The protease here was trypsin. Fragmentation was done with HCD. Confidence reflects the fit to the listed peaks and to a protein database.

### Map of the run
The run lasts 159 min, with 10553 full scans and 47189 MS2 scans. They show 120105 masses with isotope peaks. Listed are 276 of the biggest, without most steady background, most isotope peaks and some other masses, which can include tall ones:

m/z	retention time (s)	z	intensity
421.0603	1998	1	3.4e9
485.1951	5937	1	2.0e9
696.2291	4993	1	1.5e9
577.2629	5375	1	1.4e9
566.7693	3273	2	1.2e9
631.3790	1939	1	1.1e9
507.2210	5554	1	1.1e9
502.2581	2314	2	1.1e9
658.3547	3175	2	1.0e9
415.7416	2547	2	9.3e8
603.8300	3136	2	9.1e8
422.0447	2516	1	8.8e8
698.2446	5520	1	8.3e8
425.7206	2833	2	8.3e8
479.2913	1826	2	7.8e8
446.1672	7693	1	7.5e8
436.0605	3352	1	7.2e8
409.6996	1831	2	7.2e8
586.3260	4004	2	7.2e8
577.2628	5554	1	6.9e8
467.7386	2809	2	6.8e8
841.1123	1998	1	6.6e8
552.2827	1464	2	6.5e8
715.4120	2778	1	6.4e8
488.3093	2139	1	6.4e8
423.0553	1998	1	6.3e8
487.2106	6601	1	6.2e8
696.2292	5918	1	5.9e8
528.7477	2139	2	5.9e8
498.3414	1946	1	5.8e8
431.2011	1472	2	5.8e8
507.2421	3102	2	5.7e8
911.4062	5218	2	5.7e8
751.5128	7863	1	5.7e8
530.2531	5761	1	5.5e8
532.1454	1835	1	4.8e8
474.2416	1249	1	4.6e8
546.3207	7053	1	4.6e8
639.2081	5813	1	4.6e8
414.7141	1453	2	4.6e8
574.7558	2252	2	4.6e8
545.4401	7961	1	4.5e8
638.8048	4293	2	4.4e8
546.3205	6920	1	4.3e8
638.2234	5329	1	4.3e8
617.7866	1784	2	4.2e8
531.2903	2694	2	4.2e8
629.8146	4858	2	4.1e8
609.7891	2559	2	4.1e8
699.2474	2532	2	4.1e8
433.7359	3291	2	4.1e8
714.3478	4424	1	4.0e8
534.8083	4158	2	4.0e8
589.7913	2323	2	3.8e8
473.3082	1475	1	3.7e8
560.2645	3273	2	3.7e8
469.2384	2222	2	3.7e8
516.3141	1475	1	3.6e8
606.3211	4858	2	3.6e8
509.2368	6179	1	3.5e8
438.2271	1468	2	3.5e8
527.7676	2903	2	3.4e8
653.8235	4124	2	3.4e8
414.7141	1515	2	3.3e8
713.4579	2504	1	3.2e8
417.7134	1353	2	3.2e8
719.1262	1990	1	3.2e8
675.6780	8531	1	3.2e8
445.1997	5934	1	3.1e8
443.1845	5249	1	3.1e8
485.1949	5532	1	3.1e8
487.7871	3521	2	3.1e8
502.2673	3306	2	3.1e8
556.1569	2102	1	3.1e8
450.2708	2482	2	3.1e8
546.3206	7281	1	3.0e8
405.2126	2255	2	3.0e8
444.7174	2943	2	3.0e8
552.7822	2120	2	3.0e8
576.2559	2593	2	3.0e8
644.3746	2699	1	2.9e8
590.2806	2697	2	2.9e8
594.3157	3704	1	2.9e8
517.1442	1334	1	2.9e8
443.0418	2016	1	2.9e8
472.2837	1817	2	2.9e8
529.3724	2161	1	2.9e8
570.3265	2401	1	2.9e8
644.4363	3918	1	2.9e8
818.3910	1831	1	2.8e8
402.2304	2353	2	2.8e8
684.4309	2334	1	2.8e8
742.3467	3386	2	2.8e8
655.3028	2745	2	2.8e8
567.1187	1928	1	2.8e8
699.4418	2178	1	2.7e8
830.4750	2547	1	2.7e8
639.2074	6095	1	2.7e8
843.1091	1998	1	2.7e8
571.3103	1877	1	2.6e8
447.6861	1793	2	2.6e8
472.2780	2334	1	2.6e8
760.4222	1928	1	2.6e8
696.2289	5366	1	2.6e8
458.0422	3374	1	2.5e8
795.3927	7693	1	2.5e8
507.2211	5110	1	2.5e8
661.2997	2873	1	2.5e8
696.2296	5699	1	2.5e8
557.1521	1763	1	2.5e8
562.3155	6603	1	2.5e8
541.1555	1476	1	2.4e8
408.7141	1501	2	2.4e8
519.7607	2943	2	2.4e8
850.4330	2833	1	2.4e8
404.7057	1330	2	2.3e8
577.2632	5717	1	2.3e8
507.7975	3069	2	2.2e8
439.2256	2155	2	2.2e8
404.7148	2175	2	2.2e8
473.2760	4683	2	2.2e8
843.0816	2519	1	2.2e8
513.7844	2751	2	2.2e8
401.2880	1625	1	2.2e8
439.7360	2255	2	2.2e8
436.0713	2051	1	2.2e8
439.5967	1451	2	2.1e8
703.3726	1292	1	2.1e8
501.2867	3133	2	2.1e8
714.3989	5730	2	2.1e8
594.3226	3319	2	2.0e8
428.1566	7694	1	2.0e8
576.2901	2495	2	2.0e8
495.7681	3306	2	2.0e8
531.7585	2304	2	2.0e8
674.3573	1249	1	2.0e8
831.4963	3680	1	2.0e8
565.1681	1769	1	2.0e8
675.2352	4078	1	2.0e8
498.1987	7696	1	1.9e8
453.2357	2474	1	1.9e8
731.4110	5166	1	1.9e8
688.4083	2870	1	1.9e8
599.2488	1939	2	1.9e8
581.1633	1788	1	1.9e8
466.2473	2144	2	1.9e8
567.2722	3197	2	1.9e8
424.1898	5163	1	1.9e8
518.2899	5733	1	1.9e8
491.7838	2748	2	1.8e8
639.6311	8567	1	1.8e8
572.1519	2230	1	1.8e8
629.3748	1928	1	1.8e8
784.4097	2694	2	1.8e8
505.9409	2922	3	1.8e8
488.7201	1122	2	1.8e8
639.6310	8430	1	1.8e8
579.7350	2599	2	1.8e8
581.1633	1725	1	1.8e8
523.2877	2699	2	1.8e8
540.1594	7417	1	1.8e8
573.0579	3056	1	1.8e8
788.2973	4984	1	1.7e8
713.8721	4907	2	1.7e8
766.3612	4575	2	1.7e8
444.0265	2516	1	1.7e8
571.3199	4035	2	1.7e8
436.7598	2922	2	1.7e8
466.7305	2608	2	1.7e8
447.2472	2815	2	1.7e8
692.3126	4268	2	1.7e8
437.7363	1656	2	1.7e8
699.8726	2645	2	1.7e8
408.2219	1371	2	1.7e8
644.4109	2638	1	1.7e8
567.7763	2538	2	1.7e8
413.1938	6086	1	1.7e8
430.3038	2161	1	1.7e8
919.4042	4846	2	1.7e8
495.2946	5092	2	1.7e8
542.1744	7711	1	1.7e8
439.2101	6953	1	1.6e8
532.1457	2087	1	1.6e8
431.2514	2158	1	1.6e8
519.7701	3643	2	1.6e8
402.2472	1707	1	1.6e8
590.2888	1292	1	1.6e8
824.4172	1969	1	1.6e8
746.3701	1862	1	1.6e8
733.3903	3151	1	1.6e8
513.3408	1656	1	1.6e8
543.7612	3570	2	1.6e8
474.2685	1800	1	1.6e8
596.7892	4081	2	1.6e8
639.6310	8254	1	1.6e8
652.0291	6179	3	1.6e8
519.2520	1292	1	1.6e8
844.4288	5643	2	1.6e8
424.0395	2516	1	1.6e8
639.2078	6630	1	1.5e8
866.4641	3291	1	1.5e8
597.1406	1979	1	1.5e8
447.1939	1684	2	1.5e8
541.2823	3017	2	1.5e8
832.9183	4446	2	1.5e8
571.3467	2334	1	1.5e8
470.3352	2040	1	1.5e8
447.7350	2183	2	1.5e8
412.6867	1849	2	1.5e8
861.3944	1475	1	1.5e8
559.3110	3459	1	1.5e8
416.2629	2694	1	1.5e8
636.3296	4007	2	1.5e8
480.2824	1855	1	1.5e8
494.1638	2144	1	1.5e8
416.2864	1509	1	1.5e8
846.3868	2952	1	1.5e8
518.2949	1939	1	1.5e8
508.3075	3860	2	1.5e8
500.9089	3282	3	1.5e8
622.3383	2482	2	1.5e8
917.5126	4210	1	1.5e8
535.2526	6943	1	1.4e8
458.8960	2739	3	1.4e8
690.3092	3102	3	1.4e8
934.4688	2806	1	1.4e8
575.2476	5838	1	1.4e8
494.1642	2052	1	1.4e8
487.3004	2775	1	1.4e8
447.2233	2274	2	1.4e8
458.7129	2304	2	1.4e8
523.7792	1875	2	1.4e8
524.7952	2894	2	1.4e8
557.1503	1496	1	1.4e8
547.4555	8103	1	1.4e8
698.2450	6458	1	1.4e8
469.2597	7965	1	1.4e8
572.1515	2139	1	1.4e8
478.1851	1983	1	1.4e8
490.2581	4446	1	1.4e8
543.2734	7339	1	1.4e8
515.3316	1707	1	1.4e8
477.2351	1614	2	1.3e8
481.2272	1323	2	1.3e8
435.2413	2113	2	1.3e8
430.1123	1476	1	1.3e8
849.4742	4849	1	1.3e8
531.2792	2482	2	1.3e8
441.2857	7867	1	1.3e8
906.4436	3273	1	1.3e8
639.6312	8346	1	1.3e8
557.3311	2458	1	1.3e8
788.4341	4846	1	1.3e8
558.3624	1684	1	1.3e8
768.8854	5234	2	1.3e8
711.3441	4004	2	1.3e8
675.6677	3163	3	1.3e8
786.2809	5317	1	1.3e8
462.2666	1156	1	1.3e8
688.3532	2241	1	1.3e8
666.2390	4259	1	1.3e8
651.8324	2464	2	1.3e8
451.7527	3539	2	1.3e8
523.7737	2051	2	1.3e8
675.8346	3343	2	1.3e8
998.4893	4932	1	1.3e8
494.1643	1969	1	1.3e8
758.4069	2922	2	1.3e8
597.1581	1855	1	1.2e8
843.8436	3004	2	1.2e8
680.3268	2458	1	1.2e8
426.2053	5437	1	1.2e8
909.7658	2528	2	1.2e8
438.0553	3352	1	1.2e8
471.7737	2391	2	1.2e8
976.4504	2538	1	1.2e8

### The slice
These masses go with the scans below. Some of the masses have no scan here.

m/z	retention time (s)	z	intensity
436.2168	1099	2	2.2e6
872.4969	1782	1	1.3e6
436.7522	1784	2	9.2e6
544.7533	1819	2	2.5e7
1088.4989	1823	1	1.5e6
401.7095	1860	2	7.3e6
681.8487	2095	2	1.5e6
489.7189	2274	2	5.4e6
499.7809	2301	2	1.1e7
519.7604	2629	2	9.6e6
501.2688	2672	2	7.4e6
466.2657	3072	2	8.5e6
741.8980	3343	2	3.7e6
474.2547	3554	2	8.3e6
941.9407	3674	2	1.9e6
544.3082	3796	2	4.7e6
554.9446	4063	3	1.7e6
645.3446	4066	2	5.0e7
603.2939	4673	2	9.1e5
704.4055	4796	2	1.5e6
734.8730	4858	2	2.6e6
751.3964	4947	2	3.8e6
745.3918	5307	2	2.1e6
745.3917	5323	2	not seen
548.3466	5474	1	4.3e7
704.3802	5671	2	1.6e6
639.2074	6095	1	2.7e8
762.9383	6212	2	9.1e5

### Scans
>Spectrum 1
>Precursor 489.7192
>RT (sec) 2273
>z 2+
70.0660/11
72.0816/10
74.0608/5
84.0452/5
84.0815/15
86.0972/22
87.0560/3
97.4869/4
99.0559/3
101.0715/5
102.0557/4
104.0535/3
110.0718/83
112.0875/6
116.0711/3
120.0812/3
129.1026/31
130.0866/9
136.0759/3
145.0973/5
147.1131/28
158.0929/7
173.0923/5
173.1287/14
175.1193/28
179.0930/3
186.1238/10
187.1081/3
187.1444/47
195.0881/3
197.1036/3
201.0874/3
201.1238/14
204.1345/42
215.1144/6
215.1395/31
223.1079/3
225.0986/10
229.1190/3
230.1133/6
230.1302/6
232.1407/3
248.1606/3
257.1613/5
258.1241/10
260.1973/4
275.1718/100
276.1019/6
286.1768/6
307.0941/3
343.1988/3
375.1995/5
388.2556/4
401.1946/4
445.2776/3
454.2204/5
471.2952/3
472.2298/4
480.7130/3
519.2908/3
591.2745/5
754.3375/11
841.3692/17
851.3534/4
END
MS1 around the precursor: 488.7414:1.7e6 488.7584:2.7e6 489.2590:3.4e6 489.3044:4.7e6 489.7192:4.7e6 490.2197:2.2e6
Ranking:
1. HSYSEAER	95%
Peak annotations: 110.0718 (immonium H) | 175.1193 (y1+) | 841.3692 (y7+) | 754.3375 (y6+) | 225.0986 (b2+) | 158.0929 (y1-NH3+) | 112.0875 (immonium R-NH3) | 375.1995 (y3+) | 591.2745 (y5+) | 84.0452 (immonium E-H2O) | 102.0557 (immonium E) | 197.1036 (a2+) | 136.0759 (immonium Y) | 480.7130 (precursor-H2O++)

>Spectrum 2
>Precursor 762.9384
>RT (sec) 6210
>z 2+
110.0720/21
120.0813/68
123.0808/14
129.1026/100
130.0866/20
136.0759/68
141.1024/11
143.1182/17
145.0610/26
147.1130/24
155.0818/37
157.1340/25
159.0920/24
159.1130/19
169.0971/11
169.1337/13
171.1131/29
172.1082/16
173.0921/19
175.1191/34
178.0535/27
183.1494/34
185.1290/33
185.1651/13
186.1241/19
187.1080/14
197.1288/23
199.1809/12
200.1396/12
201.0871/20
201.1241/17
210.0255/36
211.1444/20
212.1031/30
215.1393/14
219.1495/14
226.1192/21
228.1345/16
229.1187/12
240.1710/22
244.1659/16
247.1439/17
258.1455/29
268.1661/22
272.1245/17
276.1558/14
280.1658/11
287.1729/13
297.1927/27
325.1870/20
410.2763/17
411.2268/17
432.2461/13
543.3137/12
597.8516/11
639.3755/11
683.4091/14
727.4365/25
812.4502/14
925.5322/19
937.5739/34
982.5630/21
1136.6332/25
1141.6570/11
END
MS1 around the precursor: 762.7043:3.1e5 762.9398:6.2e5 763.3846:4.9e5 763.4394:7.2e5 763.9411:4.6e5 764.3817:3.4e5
Ranking:
1. TGKPLSVELGPGILGS	90%
Peak annotations: 258.1455 (y3-H2O+) | 145.0610 (y2-H2O+) | 1136.6332 (b12+) | 982.5630 (b10+) | 925.5322 (b9+) | 276.1558 (y3+) | 812.4502 (b8+) | 683.4091 (b7+) | 287.1729 (b3+) | 543.3137 (y6+) | 1141.6570 (y12+)

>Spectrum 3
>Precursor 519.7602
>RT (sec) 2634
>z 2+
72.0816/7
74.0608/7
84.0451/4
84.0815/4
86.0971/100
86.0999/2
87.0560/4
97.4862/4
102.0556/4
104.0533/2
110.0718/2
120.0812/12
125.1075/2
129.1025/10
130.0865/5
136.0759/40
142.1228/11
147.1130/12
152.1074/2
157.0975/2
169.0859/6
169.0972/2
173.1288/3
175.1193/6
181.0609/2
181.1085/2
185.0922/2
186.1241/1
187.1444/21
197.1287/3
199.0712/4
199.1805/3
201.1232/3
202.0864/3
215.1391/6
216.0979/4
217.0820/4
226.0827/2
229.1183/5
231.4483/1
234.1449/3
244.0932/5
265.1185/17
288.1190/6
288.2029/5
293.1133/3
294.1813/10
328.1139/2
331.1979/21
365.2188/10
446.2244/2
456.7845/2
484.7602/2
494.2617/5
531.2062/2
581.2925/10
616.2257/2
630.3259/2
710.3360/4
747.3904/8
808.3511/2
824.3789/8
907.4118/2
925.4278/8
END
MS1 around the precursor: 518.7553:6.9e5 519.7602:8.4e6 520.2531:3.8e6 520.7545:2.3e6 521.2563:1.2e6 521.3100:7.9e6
Ranking:
1. ITNESEAFK	99%
Peak annotations: 86.0971 (immonium L/I) | 187.1444 (a2+) | 120.0812 (immonium F) | 147.1130 (y1+) | 294.1813 (y2+) | 129.1025 (y1-H2O+) | 365.2188 (y3+) | 581.2925 (y5+) | 925.4278 (y8+) | 824.3789 (y7+) | 74.0608 (immonium T) | 288.1190 (int SEA) | 215.1391 (b2+) | 244.0932 (int NE) | 494.2617 (y4+) | 130.0865 (y1-NH3+) | 84.0451 (immonium E-H2O) | 102.0556 (immonium E) | 710.3360 (y6+) | 216.0979 (int TN) | 84.0815 (immonium K-NH3) | 199.0712 (int ES-H2O) | 87.0560 (immonium N) | 217.0820 (int ES) | 197.1287 (b2-H2O+) | 907.4118 (y8-H2O+) | 226.0827 (int NE-H2O)

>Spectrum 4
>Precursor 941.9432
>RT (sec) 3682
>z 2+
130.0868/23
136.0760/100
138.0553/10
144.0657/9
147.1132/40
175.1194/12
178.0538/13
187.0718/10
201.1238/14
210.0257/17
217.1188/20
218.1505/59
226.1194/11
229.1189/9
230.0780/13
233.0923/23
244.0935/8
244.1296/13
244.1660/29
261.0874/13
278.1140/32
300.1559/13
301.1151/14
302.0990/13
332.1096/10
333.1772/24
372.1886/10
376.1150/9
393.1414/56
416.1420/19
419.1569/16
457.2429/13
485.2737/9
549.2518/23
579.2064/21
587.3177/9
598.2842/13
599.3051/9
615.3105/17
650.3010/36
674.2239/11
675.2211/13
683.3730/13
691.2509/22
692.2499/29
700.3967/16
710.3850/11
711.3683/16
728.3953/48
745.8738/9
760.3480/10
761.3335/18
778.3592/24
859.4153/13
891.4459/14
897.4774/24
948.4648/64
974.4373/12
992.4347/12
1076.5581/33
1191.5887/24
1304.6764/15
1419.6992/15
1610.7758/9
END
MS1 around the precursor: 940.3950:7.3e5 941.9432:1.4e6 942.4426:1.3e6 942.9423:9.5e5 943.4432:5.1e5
Ranking:
1. YNDADLDKGIQTSEDAK	99%
Peak annotations: 136.0760 (immonium Y) | 948.4648 (y9+) | 218.1505 (y2+) | 393.1414 (b3+) | 147.1132 (y1+) | 650.3010 (y6+) | 1076.5581 (y10+) | 278.1140 (b2+) | 778.3592 (y7+) | 1191.5887 (y11+) | 333.1772 (y3+) | 549.2518 (y5+) | 130.0868 (y1-NH3+) | 579.2064 (b5+) | 416.1420 (int NDAD) | 761.3335 (y7-NH3+) | 1304.6764 (y12+) | 1419.6992 (y13+) | 301.1151 (int NDA) | 891.4459 (y8+) | 201.1238 (y2-NH3+) | 261.0874 (b2-NH3+) | 300.1559 (int ADL) | 302.0990 (int DAD) | 230.0780 (int ND) | 244.1296 (int DK) | 992.4347 (b9+) | 187.0718 (int DA) | 760.3480 (y7-H2O+) | 332.1096 (int SED) | 229.1189 (int DL) | 376.1150 (b3-NH3+) | 745.8738 (y14++)

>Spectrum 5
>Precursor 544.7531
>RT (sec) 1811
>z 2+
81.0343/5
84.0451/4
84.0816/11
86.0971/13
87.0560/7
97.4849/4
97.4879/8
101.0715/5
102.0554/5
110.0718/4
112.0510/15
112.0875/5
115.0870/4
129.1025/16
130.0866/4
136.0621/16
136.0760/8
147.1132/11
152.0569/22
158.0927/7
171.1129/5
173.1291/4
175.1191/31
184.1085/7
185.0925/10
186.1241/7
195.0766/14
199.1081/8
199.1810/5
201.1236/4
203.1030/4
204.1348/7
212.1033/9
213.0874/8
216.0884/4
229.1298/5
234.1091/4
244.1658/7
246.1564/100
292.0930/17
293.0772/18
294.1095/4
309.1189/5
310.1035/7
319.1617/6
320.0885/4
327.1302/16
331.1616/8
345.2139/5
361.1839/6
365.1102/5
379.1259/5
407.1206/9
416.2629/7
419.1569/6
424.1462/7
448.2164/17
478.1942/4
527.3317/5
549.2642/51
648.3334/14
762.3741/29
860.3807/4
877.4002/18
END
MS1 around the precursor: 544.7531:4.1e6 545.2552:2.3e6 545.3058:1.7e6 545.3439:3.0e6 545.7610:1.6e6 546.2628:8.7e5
Ranking:
1. NPDNVTSDAR	99%
Peak annotations: 246.1564 (y2+) | 549.2642 (y5+) | 175.1191 (y1+) | 762.3741 (y7+) | 877.4002 (y8+) | 448.2164 (y4+) | 327.1302 (b3+) | 195.0766 (b2-NH3+) | 648.3334 (y6+) | 185.0925 (int PD-CO) | 212.1033 (b2+) | 213.0874 (int PD) | 158.0927 (y1-NH3+) | 424.1462 (b4-NH3+) | 310.1035 (b3-NH3+) | 87.0560 (a1+) | 184.1085 (a2+) | 361.1839 (y3+) | 112.0875 (immonium R-NH3) | 309.1189 (b3-H2O+) | 229.1298 (y2-NH3+) | 173.1291 (int VT-CO) | 860.3807 (y8-NH3+) | 201.1236 (int VT)

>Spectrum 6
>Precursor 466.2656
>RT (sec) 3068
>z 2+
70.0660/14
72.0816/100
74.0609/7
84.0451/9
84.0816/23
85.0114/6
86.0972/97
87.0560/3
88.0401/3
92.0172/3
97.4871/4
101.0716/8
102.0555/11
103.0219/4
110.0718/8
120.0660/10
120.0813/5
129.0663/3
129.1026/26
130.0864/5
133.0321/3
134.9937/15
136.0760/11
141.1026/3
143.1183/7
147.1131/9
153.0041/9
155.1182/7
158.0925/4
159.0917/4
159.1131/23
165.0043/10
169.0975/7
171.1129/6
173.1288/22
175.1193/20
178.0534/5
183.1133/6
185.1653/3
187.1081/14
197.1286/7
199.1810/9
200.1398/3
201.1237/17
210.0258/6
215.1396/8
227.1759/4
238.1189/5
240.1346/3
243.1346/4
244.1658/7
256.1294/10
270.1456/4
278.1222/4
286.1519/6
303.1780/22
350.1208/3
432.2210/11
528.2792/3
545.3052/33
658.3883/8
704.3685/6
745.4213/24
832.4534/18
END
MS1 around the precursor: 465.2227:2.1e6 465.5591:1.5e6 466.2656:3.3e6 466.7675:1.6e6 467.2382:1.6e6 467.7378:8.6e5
Ranking:
1. VSSILEQR	99%
Peak annotations: 72.0816 (immonium V) | 86.0972 (immonium L/I) | 545.3052 (y4+) | 745.4213 (y6+) | 159.1131 (a2+) | 303.1780 (y2+) | 173.1288 (int SI-CO) | 175.1193 (y1+) | 832.4534 (y7+) | 201.1237 (int SI) | 187.1081 (b2+) | 102.0555 (immonium E) | 432.2210 (y3+) | 256.1294 (b3-H2O+) | 84.0451 (immonium E-H2O) | 199.1810 (int IL-CO) | 215.1396 (int LE-CO) | 101.0716 (immonium Q) | 658.3883 (y5+) | 169.0975 (b2-H2O+) | 286.1519 (y2-NH3+) | 183.1133 (int SI-H2O) | 243.1346 (int LE) | 227.1759 (int IL) | 158.0925 (y1-NH3+) | 528.2792 (y4-NH3+)

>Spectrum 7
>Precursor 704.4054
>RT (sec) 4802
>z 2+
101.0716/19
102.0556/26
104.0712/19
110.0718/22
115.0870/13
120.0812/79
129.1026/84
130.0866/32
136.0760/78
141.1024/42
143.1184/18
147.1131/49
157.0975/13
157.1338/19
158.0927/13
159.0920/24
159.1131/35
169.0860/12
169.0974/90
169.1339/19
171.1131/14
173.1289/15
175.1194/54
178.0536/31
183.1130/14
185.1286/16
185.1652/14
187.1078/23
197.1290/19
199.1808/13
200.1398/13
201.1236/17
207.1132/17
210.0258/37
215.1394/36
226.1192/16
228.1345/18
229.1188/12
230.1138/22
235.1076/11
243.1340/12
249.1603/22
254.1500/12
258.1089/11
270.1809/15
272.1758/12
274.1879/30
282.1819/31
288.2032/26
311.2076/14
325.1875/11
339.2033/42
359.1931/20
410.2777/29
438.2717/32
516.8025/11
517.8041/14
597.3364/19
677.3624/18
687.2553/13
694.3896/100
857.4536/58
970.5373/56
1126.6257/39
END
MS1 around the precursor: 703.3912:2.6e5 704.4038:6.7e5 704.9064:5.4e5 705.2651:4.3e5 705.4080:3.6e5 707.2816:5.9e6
Ranking:
1. PAIGVIYPPPEVR	99%
Peak annotations: 694.3896 (y6+) | 169.0974 (b2+) | 136.0760 (immonium Y) | 857.4536 (y7+) | 970.5373 (y8+) | 175.1194 (y1+) | 339.2033 (b4+) | 141.1024 (a2+) | 1126.6257 (y10+) | 438.2717 (b5+) | 282.1819 (b3+) | 274.1879 (y2+) | 410.2777 (a5+) | 102.0556 (immonium E) | 597.3364 (y5+) | 677.3624 (y6-NH3+) | 270.1809 (int IGV) | 311.2076 (a4+) | 158.0927 (y1-NH3+)

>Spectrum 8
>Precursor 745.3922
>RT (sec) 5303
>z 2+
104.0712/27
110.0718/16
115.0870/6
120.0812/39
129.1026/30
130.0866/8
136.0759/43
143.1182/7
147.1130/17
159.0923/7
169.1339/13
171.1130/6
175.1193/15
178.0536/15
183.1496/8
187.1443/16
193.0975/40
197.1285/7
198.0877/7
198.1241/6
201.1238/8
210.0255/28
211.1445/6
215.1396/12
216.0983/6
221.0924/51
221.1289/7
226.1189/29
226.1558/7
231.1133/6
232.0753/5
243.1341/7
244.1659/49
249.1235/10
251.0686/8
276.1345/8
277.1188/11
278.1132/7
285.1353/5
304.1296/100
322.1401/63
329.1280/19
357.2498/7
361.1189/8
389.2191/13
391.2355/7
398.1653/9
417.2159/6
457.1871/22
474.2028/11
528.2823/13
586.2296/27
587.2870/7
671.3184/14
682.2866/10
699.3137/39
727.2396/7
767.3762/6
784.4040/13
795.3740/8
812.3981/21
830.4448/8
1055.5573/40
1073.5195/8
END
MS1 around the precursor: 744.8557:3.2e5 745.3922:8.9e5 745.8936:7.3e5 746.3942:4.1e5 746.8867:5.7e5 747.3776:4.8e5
Ranking:
1. GYTIPQCQELLPK	99%
Peak annotations: 304.1296 (b3-H2O+) | 322.1401 (b3+) | 221.0924 (b2+) | 244.1659 (y2+) | 136.0759 (immonium Y) | 193.0975 (a2+) | 1055.5573 (y9+) | 699.3137 (int PQCQEL) | 129.1026 (y1-H2O+) | 226.1189 (int PQ) | 586.2296 (int PQCQE) | 457.1871 (int PQCQ) | 329.1280 (int PQC) | 147.1130 (y1+) | 187.1443 (int TI-CO) | 528.2823 (y9++) | 215.1396 (int TI) | 474.2028 (int CQEL) | 130.0866 (y1-NH3+) | 183.1496 (int IP-CO) | 361.1189 (int CQE) | 830.4448 (y7+) | 197.1285 (int TI-H2O) | 226.1558 (y2-H2O+) | 357.2498 (y3+) | 243.1341 (int EL) | 211.1445 (int IP) | 417.2159 (b4-H2O+) | 198.1241 (int PQ-CO) | 232.0753 (int QC)

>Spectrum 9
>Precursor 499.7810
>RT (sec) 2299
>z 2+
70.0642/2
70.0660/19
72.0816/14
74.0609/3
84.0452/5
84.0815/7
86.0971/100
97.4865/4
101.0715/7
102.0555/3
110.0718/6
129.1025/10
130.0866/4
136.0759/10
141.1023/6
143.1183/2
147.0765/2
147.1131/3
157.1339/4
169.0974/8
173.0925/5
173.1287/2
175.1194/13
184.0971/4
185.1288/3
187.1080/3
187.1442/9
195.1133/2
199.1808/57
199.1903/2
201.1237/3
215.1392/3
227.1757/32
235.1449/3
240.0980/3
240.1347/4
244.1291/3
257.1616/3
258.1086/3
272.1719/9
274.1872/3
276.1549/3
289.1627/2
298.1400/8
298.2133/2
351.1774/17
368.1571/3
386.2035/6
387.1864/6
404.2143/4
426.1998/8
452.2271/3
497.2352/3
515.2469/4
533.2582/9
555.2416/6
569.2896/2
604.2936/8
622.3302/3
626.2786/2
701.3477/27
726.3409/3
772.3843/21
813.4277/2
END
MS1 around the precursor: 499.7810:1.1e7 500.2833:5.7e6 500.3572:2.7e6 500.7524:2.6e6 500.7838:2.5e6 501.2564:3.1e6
Ranking:
1. IIAPAEQEK	99%
Peak annotations: 86.0971 (immonium L/I) | 199.1808 (a2+) | 227.1757 (b2+) | 701.3477 (y6+) | 772.3843 (y7+) | 70.0660 (immonium P) | 351.1774 (y6++) | 129.1025 (y1-H2O+) | 533.2582 (y4+) | 426.1998 (int PAEQ) | 604.2936 (y5+) | 169.0974 (int AP) | 298.1400 (int PAE) | 84.0815 (immonium K-NH3) | 101.0715 (immonium Q) | 141.1023 (int AP-CO) | 387.1864 (y3-NH3+) | 555.2416 (int PAEQE) | 386.2035 (y3-H2O+) | 84.0452 (immonium E-H2O) | 404.2143 (y3+) | 240.1347 (int APA) | 157.1339 (int IA-CO) | 130.0866 (y1-NH3+) | 515.2469 (y4-H2O+) | 147.1131 (y1+) | 185.1288 (int IA) | 276.1549 (y2+) | 102.0555 (immonium E) | 258.1086 (int EQ) | 240.0980 (int EQ-H2O) | 298.2133 (b3+)

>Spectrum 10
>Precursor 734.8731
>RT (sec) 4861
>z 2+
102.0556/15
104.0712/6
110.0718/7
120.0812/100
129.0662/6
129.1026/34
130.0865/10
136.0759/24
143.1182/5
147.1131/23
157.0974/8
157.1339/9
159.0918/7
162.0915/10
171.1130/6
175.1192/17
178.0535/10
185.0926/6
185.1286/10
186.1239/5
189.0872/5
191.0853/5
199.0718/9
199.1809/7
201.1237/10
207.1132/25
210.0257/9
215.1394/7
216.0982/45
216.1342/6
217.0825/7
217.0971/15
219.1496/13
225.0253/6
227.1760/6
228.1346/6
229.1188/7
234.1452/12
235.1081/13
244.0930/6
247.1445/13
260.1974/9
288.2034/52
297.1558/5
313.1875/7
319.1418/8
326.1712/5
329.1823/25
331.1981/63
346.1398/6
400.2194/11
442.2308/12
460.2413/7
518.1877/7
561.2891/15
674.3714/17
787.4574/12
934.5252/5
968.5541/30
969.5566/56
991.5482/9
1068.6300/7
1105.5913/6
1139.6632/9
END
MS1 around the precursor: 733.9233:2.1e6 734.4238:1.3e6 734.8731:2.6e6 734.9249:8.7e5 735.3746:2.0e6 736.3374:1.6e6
Ranking:
1. FSENGFLLTEPSK	99%
Peak annotations: 120.0812 (immonium F) | 331.1981 (y3+) | 216.0982 (int EN-CO) | 129.1026 (y1-H2O+) | 207.1132 (a2+) | 147.1131 (y1+) | 674.3714 (y6+) | 217.0971 (b2-H2O+) | 561.2891 (y5+) | 102.0556 (immonium E) | 235.1081 (b2+) | 234.1452 (y2+) | 442.2308 (y4-H2O+) | 787.4574 (y7+) | 130.0865 (y1-NH3+) | 991.5482 (y9+) | 199.0718 (int SE-H2O) | 319.1418 (int NGF) | 157.0974 (int PS-CO) | 217.0825 (int SE) | 518.1877 (b5-NH3+) | 215.1394 (int LT) | 313.1875 (y3-H2O+) | 199.1809 (int LL-CO) | 460.2413 (y4+) | 185.0926 (int PS) | 244.0930 (int EN) | 1105.5913 (y10+) | 346.1398 (b3-H2O+) | 216.1342 (y2-H2O+) | 227.1760 (int LL) | 934.5252 (y8+) | 189.0872 (int SE-CO)

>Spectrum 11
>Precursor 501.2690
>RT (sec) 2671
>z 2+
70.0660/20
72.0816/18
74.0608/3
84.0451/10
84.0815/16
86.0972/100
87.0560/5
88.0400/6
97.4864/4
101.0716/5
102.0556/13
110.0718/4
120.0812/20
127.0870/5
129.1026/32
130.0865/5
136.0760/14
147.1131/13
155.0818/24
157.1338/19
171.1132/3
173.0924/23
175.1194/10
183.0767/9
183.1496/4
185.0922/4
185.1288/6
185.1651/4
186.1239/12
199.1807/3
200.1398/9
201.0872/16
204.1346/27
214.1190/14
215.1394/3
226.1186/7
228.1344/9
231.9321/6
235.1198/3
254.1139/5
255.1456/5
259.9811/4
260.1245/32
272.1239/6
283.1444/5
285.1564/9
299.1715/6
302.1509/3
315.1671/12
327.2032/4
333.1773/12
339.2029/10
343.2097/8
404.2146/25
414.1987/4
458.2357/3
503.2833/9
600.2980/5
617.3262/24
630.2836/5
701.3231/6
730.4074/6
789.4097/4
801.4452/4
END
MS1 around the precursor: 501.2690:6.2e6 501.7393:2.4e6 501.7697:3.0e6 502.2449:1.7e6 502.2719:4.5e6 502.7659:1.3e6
Ranking:
1. EAAINVAEGK	99%
Peak annotations: 86.0972 (immonium L/I) | 129.1026 (y1-H2O+) | 204.1346 (y2+) | 404.2146 (y4+) | 617.3262 (y6+) | 173.0924 (a2+) | 157.1338 (int AI-CO) | 72.0816 (immonium V) | 84.0815 (immonium K-NH3) | 201.0872 (b2+) | 214.1190 (int NV) | 147.1131 (y1+) | 102.0556 (a1+) | 186.1239 (y2-H2O+) | 333.1773 (y3+) | 315.1671 (y3-H2O+) | 84.0451 (immonium E-H2O) | 503.2833 (y5+) | 200.1398 (int IN-CO) | 183.0767 (b2-H2O+) | 228.1344 (int IN) | 285.1564 (int NVA) | 272.1239 (b3+) | 299.1715 (int AIN) | 730.4074 (y7+) | 185.1288 (int AI) | 600.2980 (y6-NH3+) | 130.0865 (y1-NH3+) | 254.1139 (b3-H2O+) | 87.0560 (immonium N) | 801.4452 (y8+) | 414.1987 (int NVAE) | 327.2032 (int INV) | 171.1132 (int VA)

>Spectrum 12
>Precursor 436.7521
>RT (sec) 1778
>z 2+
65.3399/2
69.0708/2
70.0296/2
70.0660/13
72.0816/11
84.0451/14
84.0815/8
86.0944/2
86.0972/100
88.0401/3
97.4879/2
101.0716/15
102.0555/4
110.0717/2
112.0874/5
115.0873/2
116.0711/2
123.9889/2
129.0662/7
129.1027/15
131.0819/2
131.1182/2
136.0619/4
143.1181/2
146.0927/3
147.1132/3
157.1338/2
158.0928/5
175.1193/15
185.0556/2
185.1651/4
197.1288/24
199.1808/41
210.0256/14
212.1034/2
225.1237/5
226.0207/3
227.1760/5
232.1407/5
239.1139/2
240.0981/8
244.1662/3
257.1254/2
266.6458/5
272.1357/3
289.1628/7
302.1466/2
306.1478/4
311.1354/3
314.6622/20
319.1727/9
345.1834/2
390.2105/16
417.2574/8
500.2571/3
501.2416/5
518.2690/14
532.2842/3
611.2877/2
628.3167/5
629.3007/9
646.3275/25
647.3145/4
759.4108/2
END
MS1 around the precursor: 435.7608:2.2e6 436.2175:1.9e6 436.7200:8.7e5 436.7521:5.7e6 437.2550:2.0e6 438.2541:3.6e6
Ranking:
1. LIQQASGR	99%
Peak annotations: 86.0972 (immonium L/I) | 199.1808 (a2+) | 646.3275 (y6+) | 314.6622 (y6-H2O++) | 390.2105 (y4+) | 175.1193 (y1+) | 101.0716 (immonium Q) | 518.2690 (y5+) | 84.0451 (immonium Q-NH3) | 629.3007 (y6-NH3+) | 319.1727 (y3+) | 232.1407 (y2+) | 227.1760 (b2+) | 501.2416 (y5-NH3+) | 112.0874 (immonium R-NH3) | 628.3167 (y6-H2O+) | 158.0928 (y1-NH3+) | 500.2571 (y5-H2O+) | 759.4108 (y7+) | 302.1466 (y3-NH3+) | 257.1254 (int QQ)

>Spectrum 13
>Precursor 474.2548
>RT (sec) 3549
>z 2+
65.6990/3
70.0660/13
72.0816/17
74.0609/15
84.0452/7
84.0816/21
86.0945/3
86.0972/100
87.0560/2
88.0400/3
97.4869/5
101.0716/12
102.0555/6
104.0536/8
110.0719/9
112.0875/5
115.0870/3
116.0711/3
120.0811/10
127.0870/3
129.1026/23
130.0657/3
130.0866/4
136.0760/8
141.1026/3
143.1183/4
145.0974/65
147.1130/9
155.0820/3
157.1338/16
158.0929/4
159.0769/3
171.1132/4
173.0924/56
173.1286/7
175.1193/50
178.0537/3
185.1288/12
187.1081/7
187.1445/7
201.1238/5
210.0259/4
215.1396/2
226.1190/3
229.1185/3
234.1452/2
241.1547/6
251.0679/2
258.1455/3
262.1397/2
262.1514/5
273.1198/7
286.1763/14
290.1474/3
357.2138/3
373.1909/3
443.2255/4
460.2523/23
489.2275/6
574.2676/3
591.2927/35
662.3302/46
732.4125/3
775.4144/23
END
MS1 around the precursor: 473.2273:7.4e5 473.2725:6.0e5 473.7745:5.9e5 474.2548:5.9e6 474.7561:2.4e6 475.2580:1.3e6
Ranking: none found

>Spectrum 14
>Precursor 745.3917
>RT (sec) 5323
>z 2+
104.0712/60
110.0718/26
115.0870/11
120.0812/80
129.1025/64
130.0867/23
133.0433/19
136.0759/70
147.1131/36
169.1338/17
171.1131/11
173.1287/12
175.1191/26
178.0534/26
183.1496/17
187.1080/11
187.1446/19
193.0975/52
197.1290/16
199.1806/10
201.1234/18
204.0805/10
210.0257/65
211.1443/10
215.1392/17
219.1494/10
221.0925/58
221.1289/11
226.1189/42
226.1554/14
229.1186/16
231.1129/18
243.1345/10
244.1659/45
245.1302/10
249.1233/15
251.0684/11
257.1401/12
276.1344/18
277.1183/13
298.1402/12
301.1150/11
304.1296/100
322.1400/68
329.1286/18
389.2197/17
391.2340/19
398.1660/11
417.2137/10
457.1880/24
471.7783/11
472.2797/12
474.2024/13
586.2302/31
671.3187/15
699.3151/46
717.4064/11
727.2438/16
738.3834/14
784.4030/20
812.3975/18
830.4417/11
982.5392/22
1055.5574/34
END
Same precursor as scan 8 and at about the same time. Shared peaks include that scan's b2+, b3+, y1+, y2+, y7+ and y9+.
Ranking:
1. GYTIPQCQELLPK	99%
Peak annotations: 304.1296 (b3-H2O+) | 136.0759 (immonium Y) | 322.1400 (b3+) | 129.1025 (y1-H2O+) | 221.0925 (b2+) | 193.0975 (a2+) | 699.3151 (int PQCQEL) | 244.1659 (y2+) | 147.1131 (y1+) | 1055.5574 (y9+) | 586.2302 (int PQCQE) | 457.1880 (int PQCQ) | 130.0867 (y1-NH3+) | 329.1286 (int PQC) | 226.1554 (y2-H2O+) | 474.2024 (int CQEL) | 830.4417 (y7+) | 417.2137 (b4-H2O+)

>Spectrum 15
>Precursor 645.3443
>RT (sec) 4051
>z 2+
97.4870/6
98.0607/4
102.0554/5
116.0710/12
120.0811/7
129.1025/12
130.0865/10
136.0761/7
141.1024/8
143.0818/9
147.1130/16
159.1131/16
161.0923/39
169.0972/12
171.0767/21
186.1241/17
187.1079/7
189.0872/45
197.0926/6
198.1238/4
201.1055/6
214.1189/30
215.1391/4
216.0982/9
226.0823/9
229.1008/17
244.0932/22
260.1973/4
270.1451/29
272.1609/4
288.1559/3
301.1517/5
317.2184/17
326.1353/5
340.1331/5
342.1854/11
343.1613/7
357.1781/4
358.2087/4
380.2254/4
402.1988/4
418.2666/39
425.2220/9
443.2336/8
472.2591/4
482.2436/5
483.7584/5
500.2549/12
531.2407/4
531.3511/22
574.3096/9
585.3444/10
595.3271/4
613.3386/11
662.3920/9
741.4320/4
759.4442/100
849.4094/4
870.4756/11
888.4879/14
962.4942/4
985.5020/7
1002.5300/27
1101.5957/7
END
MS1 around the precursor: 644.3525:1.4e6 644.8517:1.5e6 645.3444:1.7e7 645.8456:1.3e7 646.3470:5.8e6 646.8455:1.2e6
Ranking:
1. TSVNEPMLTGIK	99%
Peak annotations: 759.4442 (y7+) | 189.0872 (b2+) | 161.0923 (a2+) | 418.2666 (y4+) | 214.1189 (int VN) | 270.1451 (b3-H2O+) | 1002.5300 (y9+) | 244.0932 (int NE) | 531.3511 (y5+) | 171.0767 (b2-H2O+) | 186.1241 (int VN-CO) | 229.1008 (int PM) | 317.2184 (y3+) | 159.1131 (int SV-CO) | 147.1130 (y1+) | 888.4879 (y8+) | 129.1025 (y1-H2O+) | 500.2549 (int PMLTG) | 169.0972 (int SV-H2O) | 613.3386 (int PMLTGI) | 342.1854 (int PML) | 870.4756 (y8-H2O+) | 130.0865 (y1-NH3+) | 216.0982 (int NE-CO) | 226.0823 (int NE-H2O) | 662.3920 (y6+) | 443.2336 (int PMLT) | 1101.5957 (y10+) | 187.1079 (int SV) | 985.5020 (y9-NH3+) | 343.1613 (int VNE) | 201.1055 (int PM-CO) | 301.1517 (int SVN) | 102.0554 (immonium E) | 380.2254 (y7++) | 741.4320 (y7-H2O+) | 531.2407 (b5+) | 215.1391 (int LT) | 260.1973 (y2+) | 402.1988 (b4+) | 272.1609 (int LTG) | 288.1559 (b3+)

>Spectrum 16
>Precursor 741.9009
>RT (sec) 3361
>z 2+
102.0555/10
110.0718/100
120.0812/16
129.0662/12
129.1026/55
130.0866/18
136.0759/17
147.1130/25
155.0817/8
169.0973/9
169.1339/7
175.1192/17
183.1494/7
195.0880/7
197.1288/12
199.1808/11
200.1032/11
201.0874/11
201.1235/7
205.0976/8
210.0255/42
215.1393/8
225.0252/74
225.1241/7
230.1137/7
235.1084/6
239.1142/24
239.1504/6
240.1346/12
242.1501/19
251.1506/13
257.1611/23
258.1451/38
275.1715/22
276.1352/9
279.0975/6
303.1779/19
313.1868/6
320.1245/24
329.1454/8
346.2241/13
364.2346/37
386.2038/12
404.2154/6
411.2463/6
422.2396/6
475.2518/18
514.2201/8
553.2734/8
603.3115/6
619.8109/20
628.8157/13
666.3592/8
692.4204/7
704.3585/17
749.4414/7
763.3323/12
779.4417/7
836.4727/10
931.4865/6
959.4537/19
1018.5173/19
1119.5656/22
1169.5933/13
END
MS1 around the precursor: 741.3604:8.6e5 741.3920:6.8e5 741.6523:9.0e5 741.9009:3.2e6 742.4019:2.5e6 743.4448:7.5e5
Ranking:
1. LLHTSNITQAEQK	99%
Peak annotations: 110.0718 (immonium H) | 129.1026 (y1-H2O+) | 258.1451 (y2-NH3+) | 364.2346 (b3+) | 147.1130 (y1+) | 239.1142 (int HT) | 257.1611 (y2-H2O+) | 1119.5656 (y10+) | 275.1715 (y2+) | 619.8109 (y11-H2O++) | 1018.5173 (y9+) | 475.2518 (y4+) | 130.0866 (y1-NH3+) | 704.3585 (y6+) | 628.8157 (y11++) | 346.2241 (b3-H2O+) | 251.1506 (int LH) | 386.2038 (y3-H2O+) | 197.1288 (int IT-H2O) | 200.1032 (int QA) | 201.0874 (int AE) | 199.1808 (a2+) | 102.0555 (immonium E) | 215.1393 (int IT) | 666.3592 (b6+) | 329.1454 (int QAE) | 779.4417 (b7+) | 230.1137 (int TQ) | 603.3115 (y5+) | 404.2154 (y3+) | 931.4865 (y8+)

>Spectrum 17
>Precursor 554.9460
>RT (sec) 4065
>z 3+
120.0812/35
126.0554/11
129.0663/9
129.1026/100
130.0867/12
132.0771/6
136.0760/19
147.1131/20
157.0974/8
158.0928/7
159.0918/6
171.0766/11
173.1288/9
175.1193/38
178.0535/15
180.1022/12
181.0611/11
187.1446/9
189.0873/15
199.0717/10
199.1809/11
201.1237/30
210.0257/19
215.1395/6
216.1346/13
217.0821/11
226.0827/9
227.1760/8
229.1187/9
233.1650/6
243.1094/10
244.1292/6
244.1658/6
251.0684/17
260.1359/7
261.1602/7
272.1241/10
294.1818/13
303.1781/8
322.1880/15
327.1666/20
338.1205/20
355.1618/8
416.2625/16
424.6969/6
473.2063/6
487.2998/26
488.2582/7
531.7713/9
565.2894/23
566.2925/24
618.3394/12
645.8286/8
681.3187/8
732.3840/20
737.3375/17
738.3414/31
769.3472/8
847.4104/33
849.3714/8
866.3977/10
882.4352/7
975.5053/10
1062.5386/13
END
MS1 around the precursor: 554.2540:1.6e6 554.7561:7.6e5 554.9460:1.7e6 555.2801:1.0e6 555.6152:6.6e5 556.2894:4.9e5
Ranking:
1. ESGVDLSKDNMALQR	99%
Peak annotations: 175.1193 (y1+) | 847.4104 (y7+) | 487.2998 (y4+) | 732.3840 (y6+) | 416.2625 (y3+) | 189.0873 (a2+) | 1062.5386 (y9+) | 618.3394 (y5+) | 217.0821 (b2+) | 199.0717 (b2-H2O+) | 272.1241 (int GVD) | 975.5053 (y8+) | 531.7713 (y9++) | 355.1618 (b4-H2O+) | 303.1781 (y2+) | 645.8286 (y11++) | 488.2582 (y8++) | 158.0928 (y1-NH3+) | 244.1292 (int SGV)

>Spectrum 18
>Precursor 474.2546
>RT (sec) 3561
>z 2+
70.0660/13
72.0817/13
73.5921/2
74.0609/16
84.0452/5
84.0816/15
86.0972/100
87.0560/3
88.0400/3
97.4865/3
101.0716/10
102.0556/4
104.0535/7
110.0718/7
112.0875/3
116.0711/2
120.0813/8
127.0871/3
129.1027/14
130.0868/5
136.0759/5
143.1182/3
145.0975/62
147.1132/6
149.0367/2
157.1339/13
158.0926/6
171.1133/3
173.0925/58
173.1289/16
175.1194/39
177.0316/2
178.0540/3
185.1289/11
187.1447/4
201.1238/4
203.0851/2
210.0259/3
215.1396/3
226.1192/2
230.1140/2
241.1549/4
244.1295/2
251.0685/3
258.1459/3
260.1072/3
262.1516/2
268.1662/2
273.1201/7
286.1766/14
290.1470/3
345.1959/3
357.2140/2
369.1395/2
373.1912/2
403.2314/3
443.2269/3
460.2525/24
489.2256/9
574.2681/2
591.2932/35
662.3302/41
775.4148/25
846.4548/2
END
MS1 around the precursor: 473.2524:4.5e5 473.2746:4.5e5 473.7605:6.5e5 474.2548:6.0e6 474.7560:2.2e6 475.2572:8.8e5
Ranking: not identified

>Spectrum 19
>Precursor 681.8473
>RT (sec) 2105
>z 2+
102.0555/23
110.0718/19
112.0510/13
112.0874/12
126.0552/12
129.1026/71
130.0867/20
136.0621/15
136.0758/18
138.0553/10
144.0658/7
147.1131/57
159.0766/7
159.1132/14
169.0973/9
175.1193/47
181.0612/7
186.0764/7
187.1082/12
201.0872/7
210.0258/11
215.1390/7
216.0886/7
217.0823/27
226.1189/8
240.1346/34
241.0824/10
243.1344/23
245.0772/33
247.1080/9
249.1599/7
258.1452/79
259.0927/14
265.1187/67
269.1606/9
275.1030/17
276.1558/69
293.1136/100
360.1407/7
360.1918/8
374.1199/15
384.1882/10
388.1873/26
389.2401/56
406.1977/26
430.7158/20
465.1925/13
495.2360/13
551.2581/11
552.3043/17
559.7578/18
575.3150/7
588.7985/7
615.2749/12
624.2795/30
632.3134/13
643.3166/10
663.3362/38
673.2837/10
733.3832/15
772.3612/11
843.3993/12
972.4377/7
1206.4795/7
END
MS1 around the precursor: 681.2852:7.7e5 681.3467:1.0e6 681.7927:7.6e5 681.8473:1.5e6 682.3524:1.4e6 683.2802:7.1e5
Ranking:
1. VSAEDKGTGNKEK	99%
Peak annotations: 258.1452 (b3+) | 129.1026 (y1-H2O+) | 276.1558 (y2+) | 147.1131 (y1+) | 240.1346 (b3-H2O+) | 102.0555 (immonium E) | 130.0867 (y1-NH3+) | 733.3832 (y7+) | 159.1132 (a2+) | 632.3134 (y12++) | 187.1082 (b2+) | 169.0973 (b2-H2O+) | 575.3150 (y5+) | 588.7985 (y11++)

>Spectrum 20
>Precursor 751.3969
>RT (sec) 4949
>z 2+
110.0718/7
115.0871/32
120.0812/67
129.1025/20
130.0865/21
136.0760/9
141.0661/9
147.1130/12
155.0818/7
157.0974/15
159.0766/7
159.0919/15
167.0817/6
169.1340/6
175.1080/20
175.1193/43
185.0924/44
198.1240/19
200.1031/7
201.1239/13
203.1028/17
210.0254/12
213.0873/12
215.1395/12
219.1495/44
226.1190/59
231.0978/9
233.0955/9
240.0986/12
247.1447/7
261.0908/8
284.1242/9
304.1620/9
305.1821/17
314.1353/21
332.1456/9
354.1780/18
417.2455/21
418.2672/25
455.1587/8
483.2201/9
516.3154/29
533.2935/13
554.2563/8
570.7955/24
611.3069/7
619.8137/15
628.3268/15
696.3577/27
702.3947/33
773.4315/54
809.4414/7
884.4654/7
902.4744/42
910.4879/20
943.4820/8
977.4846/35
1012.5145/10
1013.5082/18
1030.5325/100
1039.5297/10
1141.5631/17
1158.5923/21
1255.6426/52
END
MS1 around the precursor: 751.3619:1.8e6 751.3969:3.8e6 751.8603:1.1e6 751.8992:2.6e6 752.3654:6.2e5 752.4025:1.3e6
Ranking:
1. FVPQQEAWVIER	99%
Peak annotations: 1030.5325 (y8+) | 120.0812 (immonium F) | 226.1190 (int PQ) | 773.4315 (y6+) | 1255.6426 (y10+) | 219.1495 (a2+) | 175.1193 (y1+) | 902.4744 (y7+) | 702.3947 (y5+) | 516.3154 (y4+) | 570.7955 (y9-H2O++) | 1158.5923 (y9+) | 417.2455 (y3+) | 198.1240 (int PQ-CO) | 354.1780 (int PQQ) | 1013.5082 (y8-NH3+) | 1141.5631 (y9-NH3+) | 628.3268 (y10++) | 159.0919 (immonium W) | 619.8137 (y10-NH3++) | 1012.5145 (y8-H2O+) | 304.1620 (y2+) | 483.2201 (int PQQE) | 554.2563 (int PQQEA) | 884.4654 (y7-H2O+) | 247.1447 (b2+)

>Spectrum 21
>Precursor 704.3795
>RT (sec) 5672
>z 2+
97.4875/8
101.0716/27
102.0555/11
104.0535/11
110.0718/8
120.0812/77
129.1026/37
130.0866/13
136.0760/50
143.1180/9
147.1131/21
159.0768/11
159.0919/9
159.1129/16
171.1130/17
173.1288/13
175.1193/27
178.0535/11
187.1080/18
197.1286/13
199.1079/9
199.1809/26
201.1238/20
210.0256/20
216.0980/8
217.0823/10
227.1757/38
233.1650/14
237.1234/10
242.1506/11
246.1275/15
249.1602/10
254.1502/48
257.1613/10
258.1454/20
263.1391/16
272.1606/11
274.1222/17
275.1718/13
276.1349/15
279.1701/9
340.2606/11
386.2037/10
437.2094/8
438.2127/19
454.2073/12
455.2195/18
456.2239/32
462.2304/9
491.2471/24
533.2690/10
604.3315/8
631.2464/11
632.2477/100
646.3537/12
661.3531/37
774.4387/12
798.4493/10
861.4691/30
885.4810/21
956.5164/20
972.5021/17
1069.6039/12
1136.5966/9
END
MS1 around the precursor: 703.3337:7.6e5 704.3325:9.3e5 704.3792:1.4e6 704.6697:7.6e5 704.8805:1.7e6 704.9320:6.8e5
Ranking:
1. ASLFQSIGLSEQK	99%
Peak annotations: 120.0812 (immonium F) | 254.1502 (b3-H2O+) | 129.1026 (y1-H2O+) | 661.3531 (y6+) | 861.4691 (y8+) | 101.0716 (immonium Q) | 491.2471 (y4+) | 147.1131 (y1+) | 258.1454 (y2-NH3+) | 972.5021 (y9-NH3+) | 275.1718 (y2+) | 130.0866 (y1-NH3+) | 774.4387 (y7+) | 102.0555 (immonium E) | 272.1606 (b3+) | 159.0768 (b2+) | 257.1613 (y2-H2O+) | 386.2037 (y3-H2O+) | 1136.5966 (y10+) | 604.3315 (y5+)

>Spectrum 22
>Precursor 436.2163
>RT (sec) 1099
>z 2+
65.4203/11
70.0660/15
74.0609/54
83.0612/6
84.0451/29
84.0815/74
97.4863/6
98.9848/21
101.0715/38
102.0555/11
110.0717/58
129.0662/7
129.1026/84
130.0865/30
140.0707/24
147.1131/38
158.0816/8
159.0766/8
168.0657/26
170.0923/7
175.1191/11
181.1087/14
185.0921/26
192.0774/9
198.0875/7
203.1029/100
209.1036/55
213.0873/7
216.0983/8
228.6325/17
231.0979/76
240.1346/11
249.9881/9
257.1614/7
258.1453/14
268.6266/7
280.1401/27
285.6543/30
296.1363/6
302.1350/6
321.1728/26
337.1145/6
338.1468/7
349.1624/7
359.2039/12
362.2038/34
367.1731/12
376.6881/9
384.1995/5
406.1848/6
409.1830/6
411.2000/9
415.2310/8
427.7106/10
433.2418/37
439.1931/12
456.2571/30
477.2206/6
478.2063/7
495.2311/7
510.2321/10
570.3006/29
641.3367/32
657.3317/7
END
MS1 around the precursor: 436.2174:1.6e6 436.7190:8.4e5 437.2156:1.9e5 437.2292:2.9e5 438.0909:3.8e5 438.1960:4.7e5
Ranking:
1. TEAHASQK	90%
Peak annotations: 203.1029 (a2+) | 129.1026 (y1-H2O+) | 231.0979 (b2+) | 84.0815 (immonium K-NH3) | 110.0717 (immonium H) | 209.1036 (int AH) | 74.0609 (a1+) | 147.1131 (y1+) | 101.0715 (immonium Q) | 433.2418 (y4+) | 362.2038 (y3+) | 641.3367 (y6+) | 285.6543 (y5++) | 130.0865 (y1-NH3+) | 84.0451 (immonium E-H2O) | 570.3006 (y5+) | 280.1401 (int AHA) | 321.1728 (y6++) | 181.1087 (int AH-CO) | 258.1453 (y2-NH3+) | 367.1731 (int AHAS) | 439.1931 (b4+) | 102.0555 (immonium E) | 510.2321 (b5+) | 411.2000 (a4+) | 376.6881 (y7-H2O++) | 159.0766 (int AS) | 216.0983 (int SQ) | 415.2310 (y4-H2O+) | 198.0875 (int SQ-H2O) | 257.1614 (y2-H2O+) | 338.1468 (int EAH) | 213.0873 (b2-H2O+) | 409.1830 (int EAHA) | 302.1350 (b3+) | 296.1363 (int HAS)

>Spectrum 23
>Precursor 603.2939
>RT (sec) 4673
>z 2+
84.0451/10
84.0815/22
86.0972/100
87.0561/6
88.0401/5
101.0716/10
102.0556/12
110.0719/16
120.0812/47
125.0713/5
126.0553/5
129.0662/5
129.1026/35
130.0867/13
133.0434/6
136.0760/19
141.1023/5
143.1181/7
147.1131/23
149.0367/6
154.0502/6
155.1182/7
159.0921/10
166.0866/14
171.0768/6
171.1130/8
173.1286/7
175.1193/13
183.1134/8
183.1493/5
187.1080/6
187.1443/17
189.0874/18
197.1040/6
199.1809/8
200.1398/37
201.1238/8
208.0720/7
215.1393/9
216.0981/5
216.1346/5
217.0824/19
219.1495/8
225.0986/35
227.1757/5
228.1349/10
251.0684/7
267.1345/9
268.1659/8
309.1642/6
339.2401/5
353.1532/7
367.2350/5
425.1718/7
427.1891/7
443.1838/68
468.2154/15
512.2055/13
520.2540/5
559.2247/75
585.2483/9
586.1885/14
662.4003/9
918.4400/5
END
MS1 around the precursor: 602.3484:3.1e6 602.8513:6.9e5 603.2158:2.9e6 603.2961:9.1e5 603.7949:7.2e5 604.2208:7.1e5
Ranking:
1. SHTNFVNC(cam)VK	90%
Peak annotations: 120.0812 (immonium F) | 129.1026 (y1-H2O+) | 225.0986 (b2+) | 147.1131 (y1+) | 84.0815 (immonium K-NH3) | 110.0719 (immonium H) | 130.0867 (y1-NH3+) | 87.0561 (immonium N) | 133.0434 (immonium C(cam)) | 197.1040 (a2+) | 520.2540 (y4+)

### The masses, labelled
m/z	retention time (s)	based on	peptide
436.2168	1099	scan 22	TEAHASQK
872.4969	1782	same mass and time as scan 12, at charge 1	LIQQASGR
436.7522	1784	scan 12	LIQQASGR
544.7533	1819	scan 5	NPDNVTSDAR
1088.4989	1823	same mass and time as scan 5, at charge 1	NPDNVTSDAR
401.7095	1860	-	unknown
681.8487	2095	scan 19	VSAEDKGTGNKEK
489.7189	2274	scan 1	HSYSEAER
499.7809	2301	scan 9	IIAPAEQEK
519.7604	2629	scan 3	ITNESEAFK
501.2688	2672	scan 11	EAAINVAEGK
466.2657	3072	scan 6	VSSILEQR
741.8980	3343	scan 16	LLHTSNITQAEQK
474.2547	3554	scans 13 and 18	unknown
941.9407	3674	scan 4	YNDADLDKGIQTSEDAK
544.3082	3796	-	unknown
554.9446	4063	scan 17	ESGVDLSKDNMALQR
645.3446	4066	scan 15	TSVNEPMLTGIK
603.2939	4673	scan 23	SHTNFVNC(cam)VK
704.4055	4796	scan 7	PAIGVIYPPPEVR
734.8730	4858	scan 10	FSENGFLLTEPSK
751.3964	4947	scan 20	FVPQQEAWVIER
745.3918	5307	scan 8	GYTIPQCQELLPK
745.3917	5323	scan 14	GYTIPQCQELLPK
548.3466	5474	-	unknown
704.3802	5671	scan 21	ASLFQSIGLSEQK
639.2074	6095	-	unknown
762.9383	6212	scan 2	TGKPLSVELGPGILGS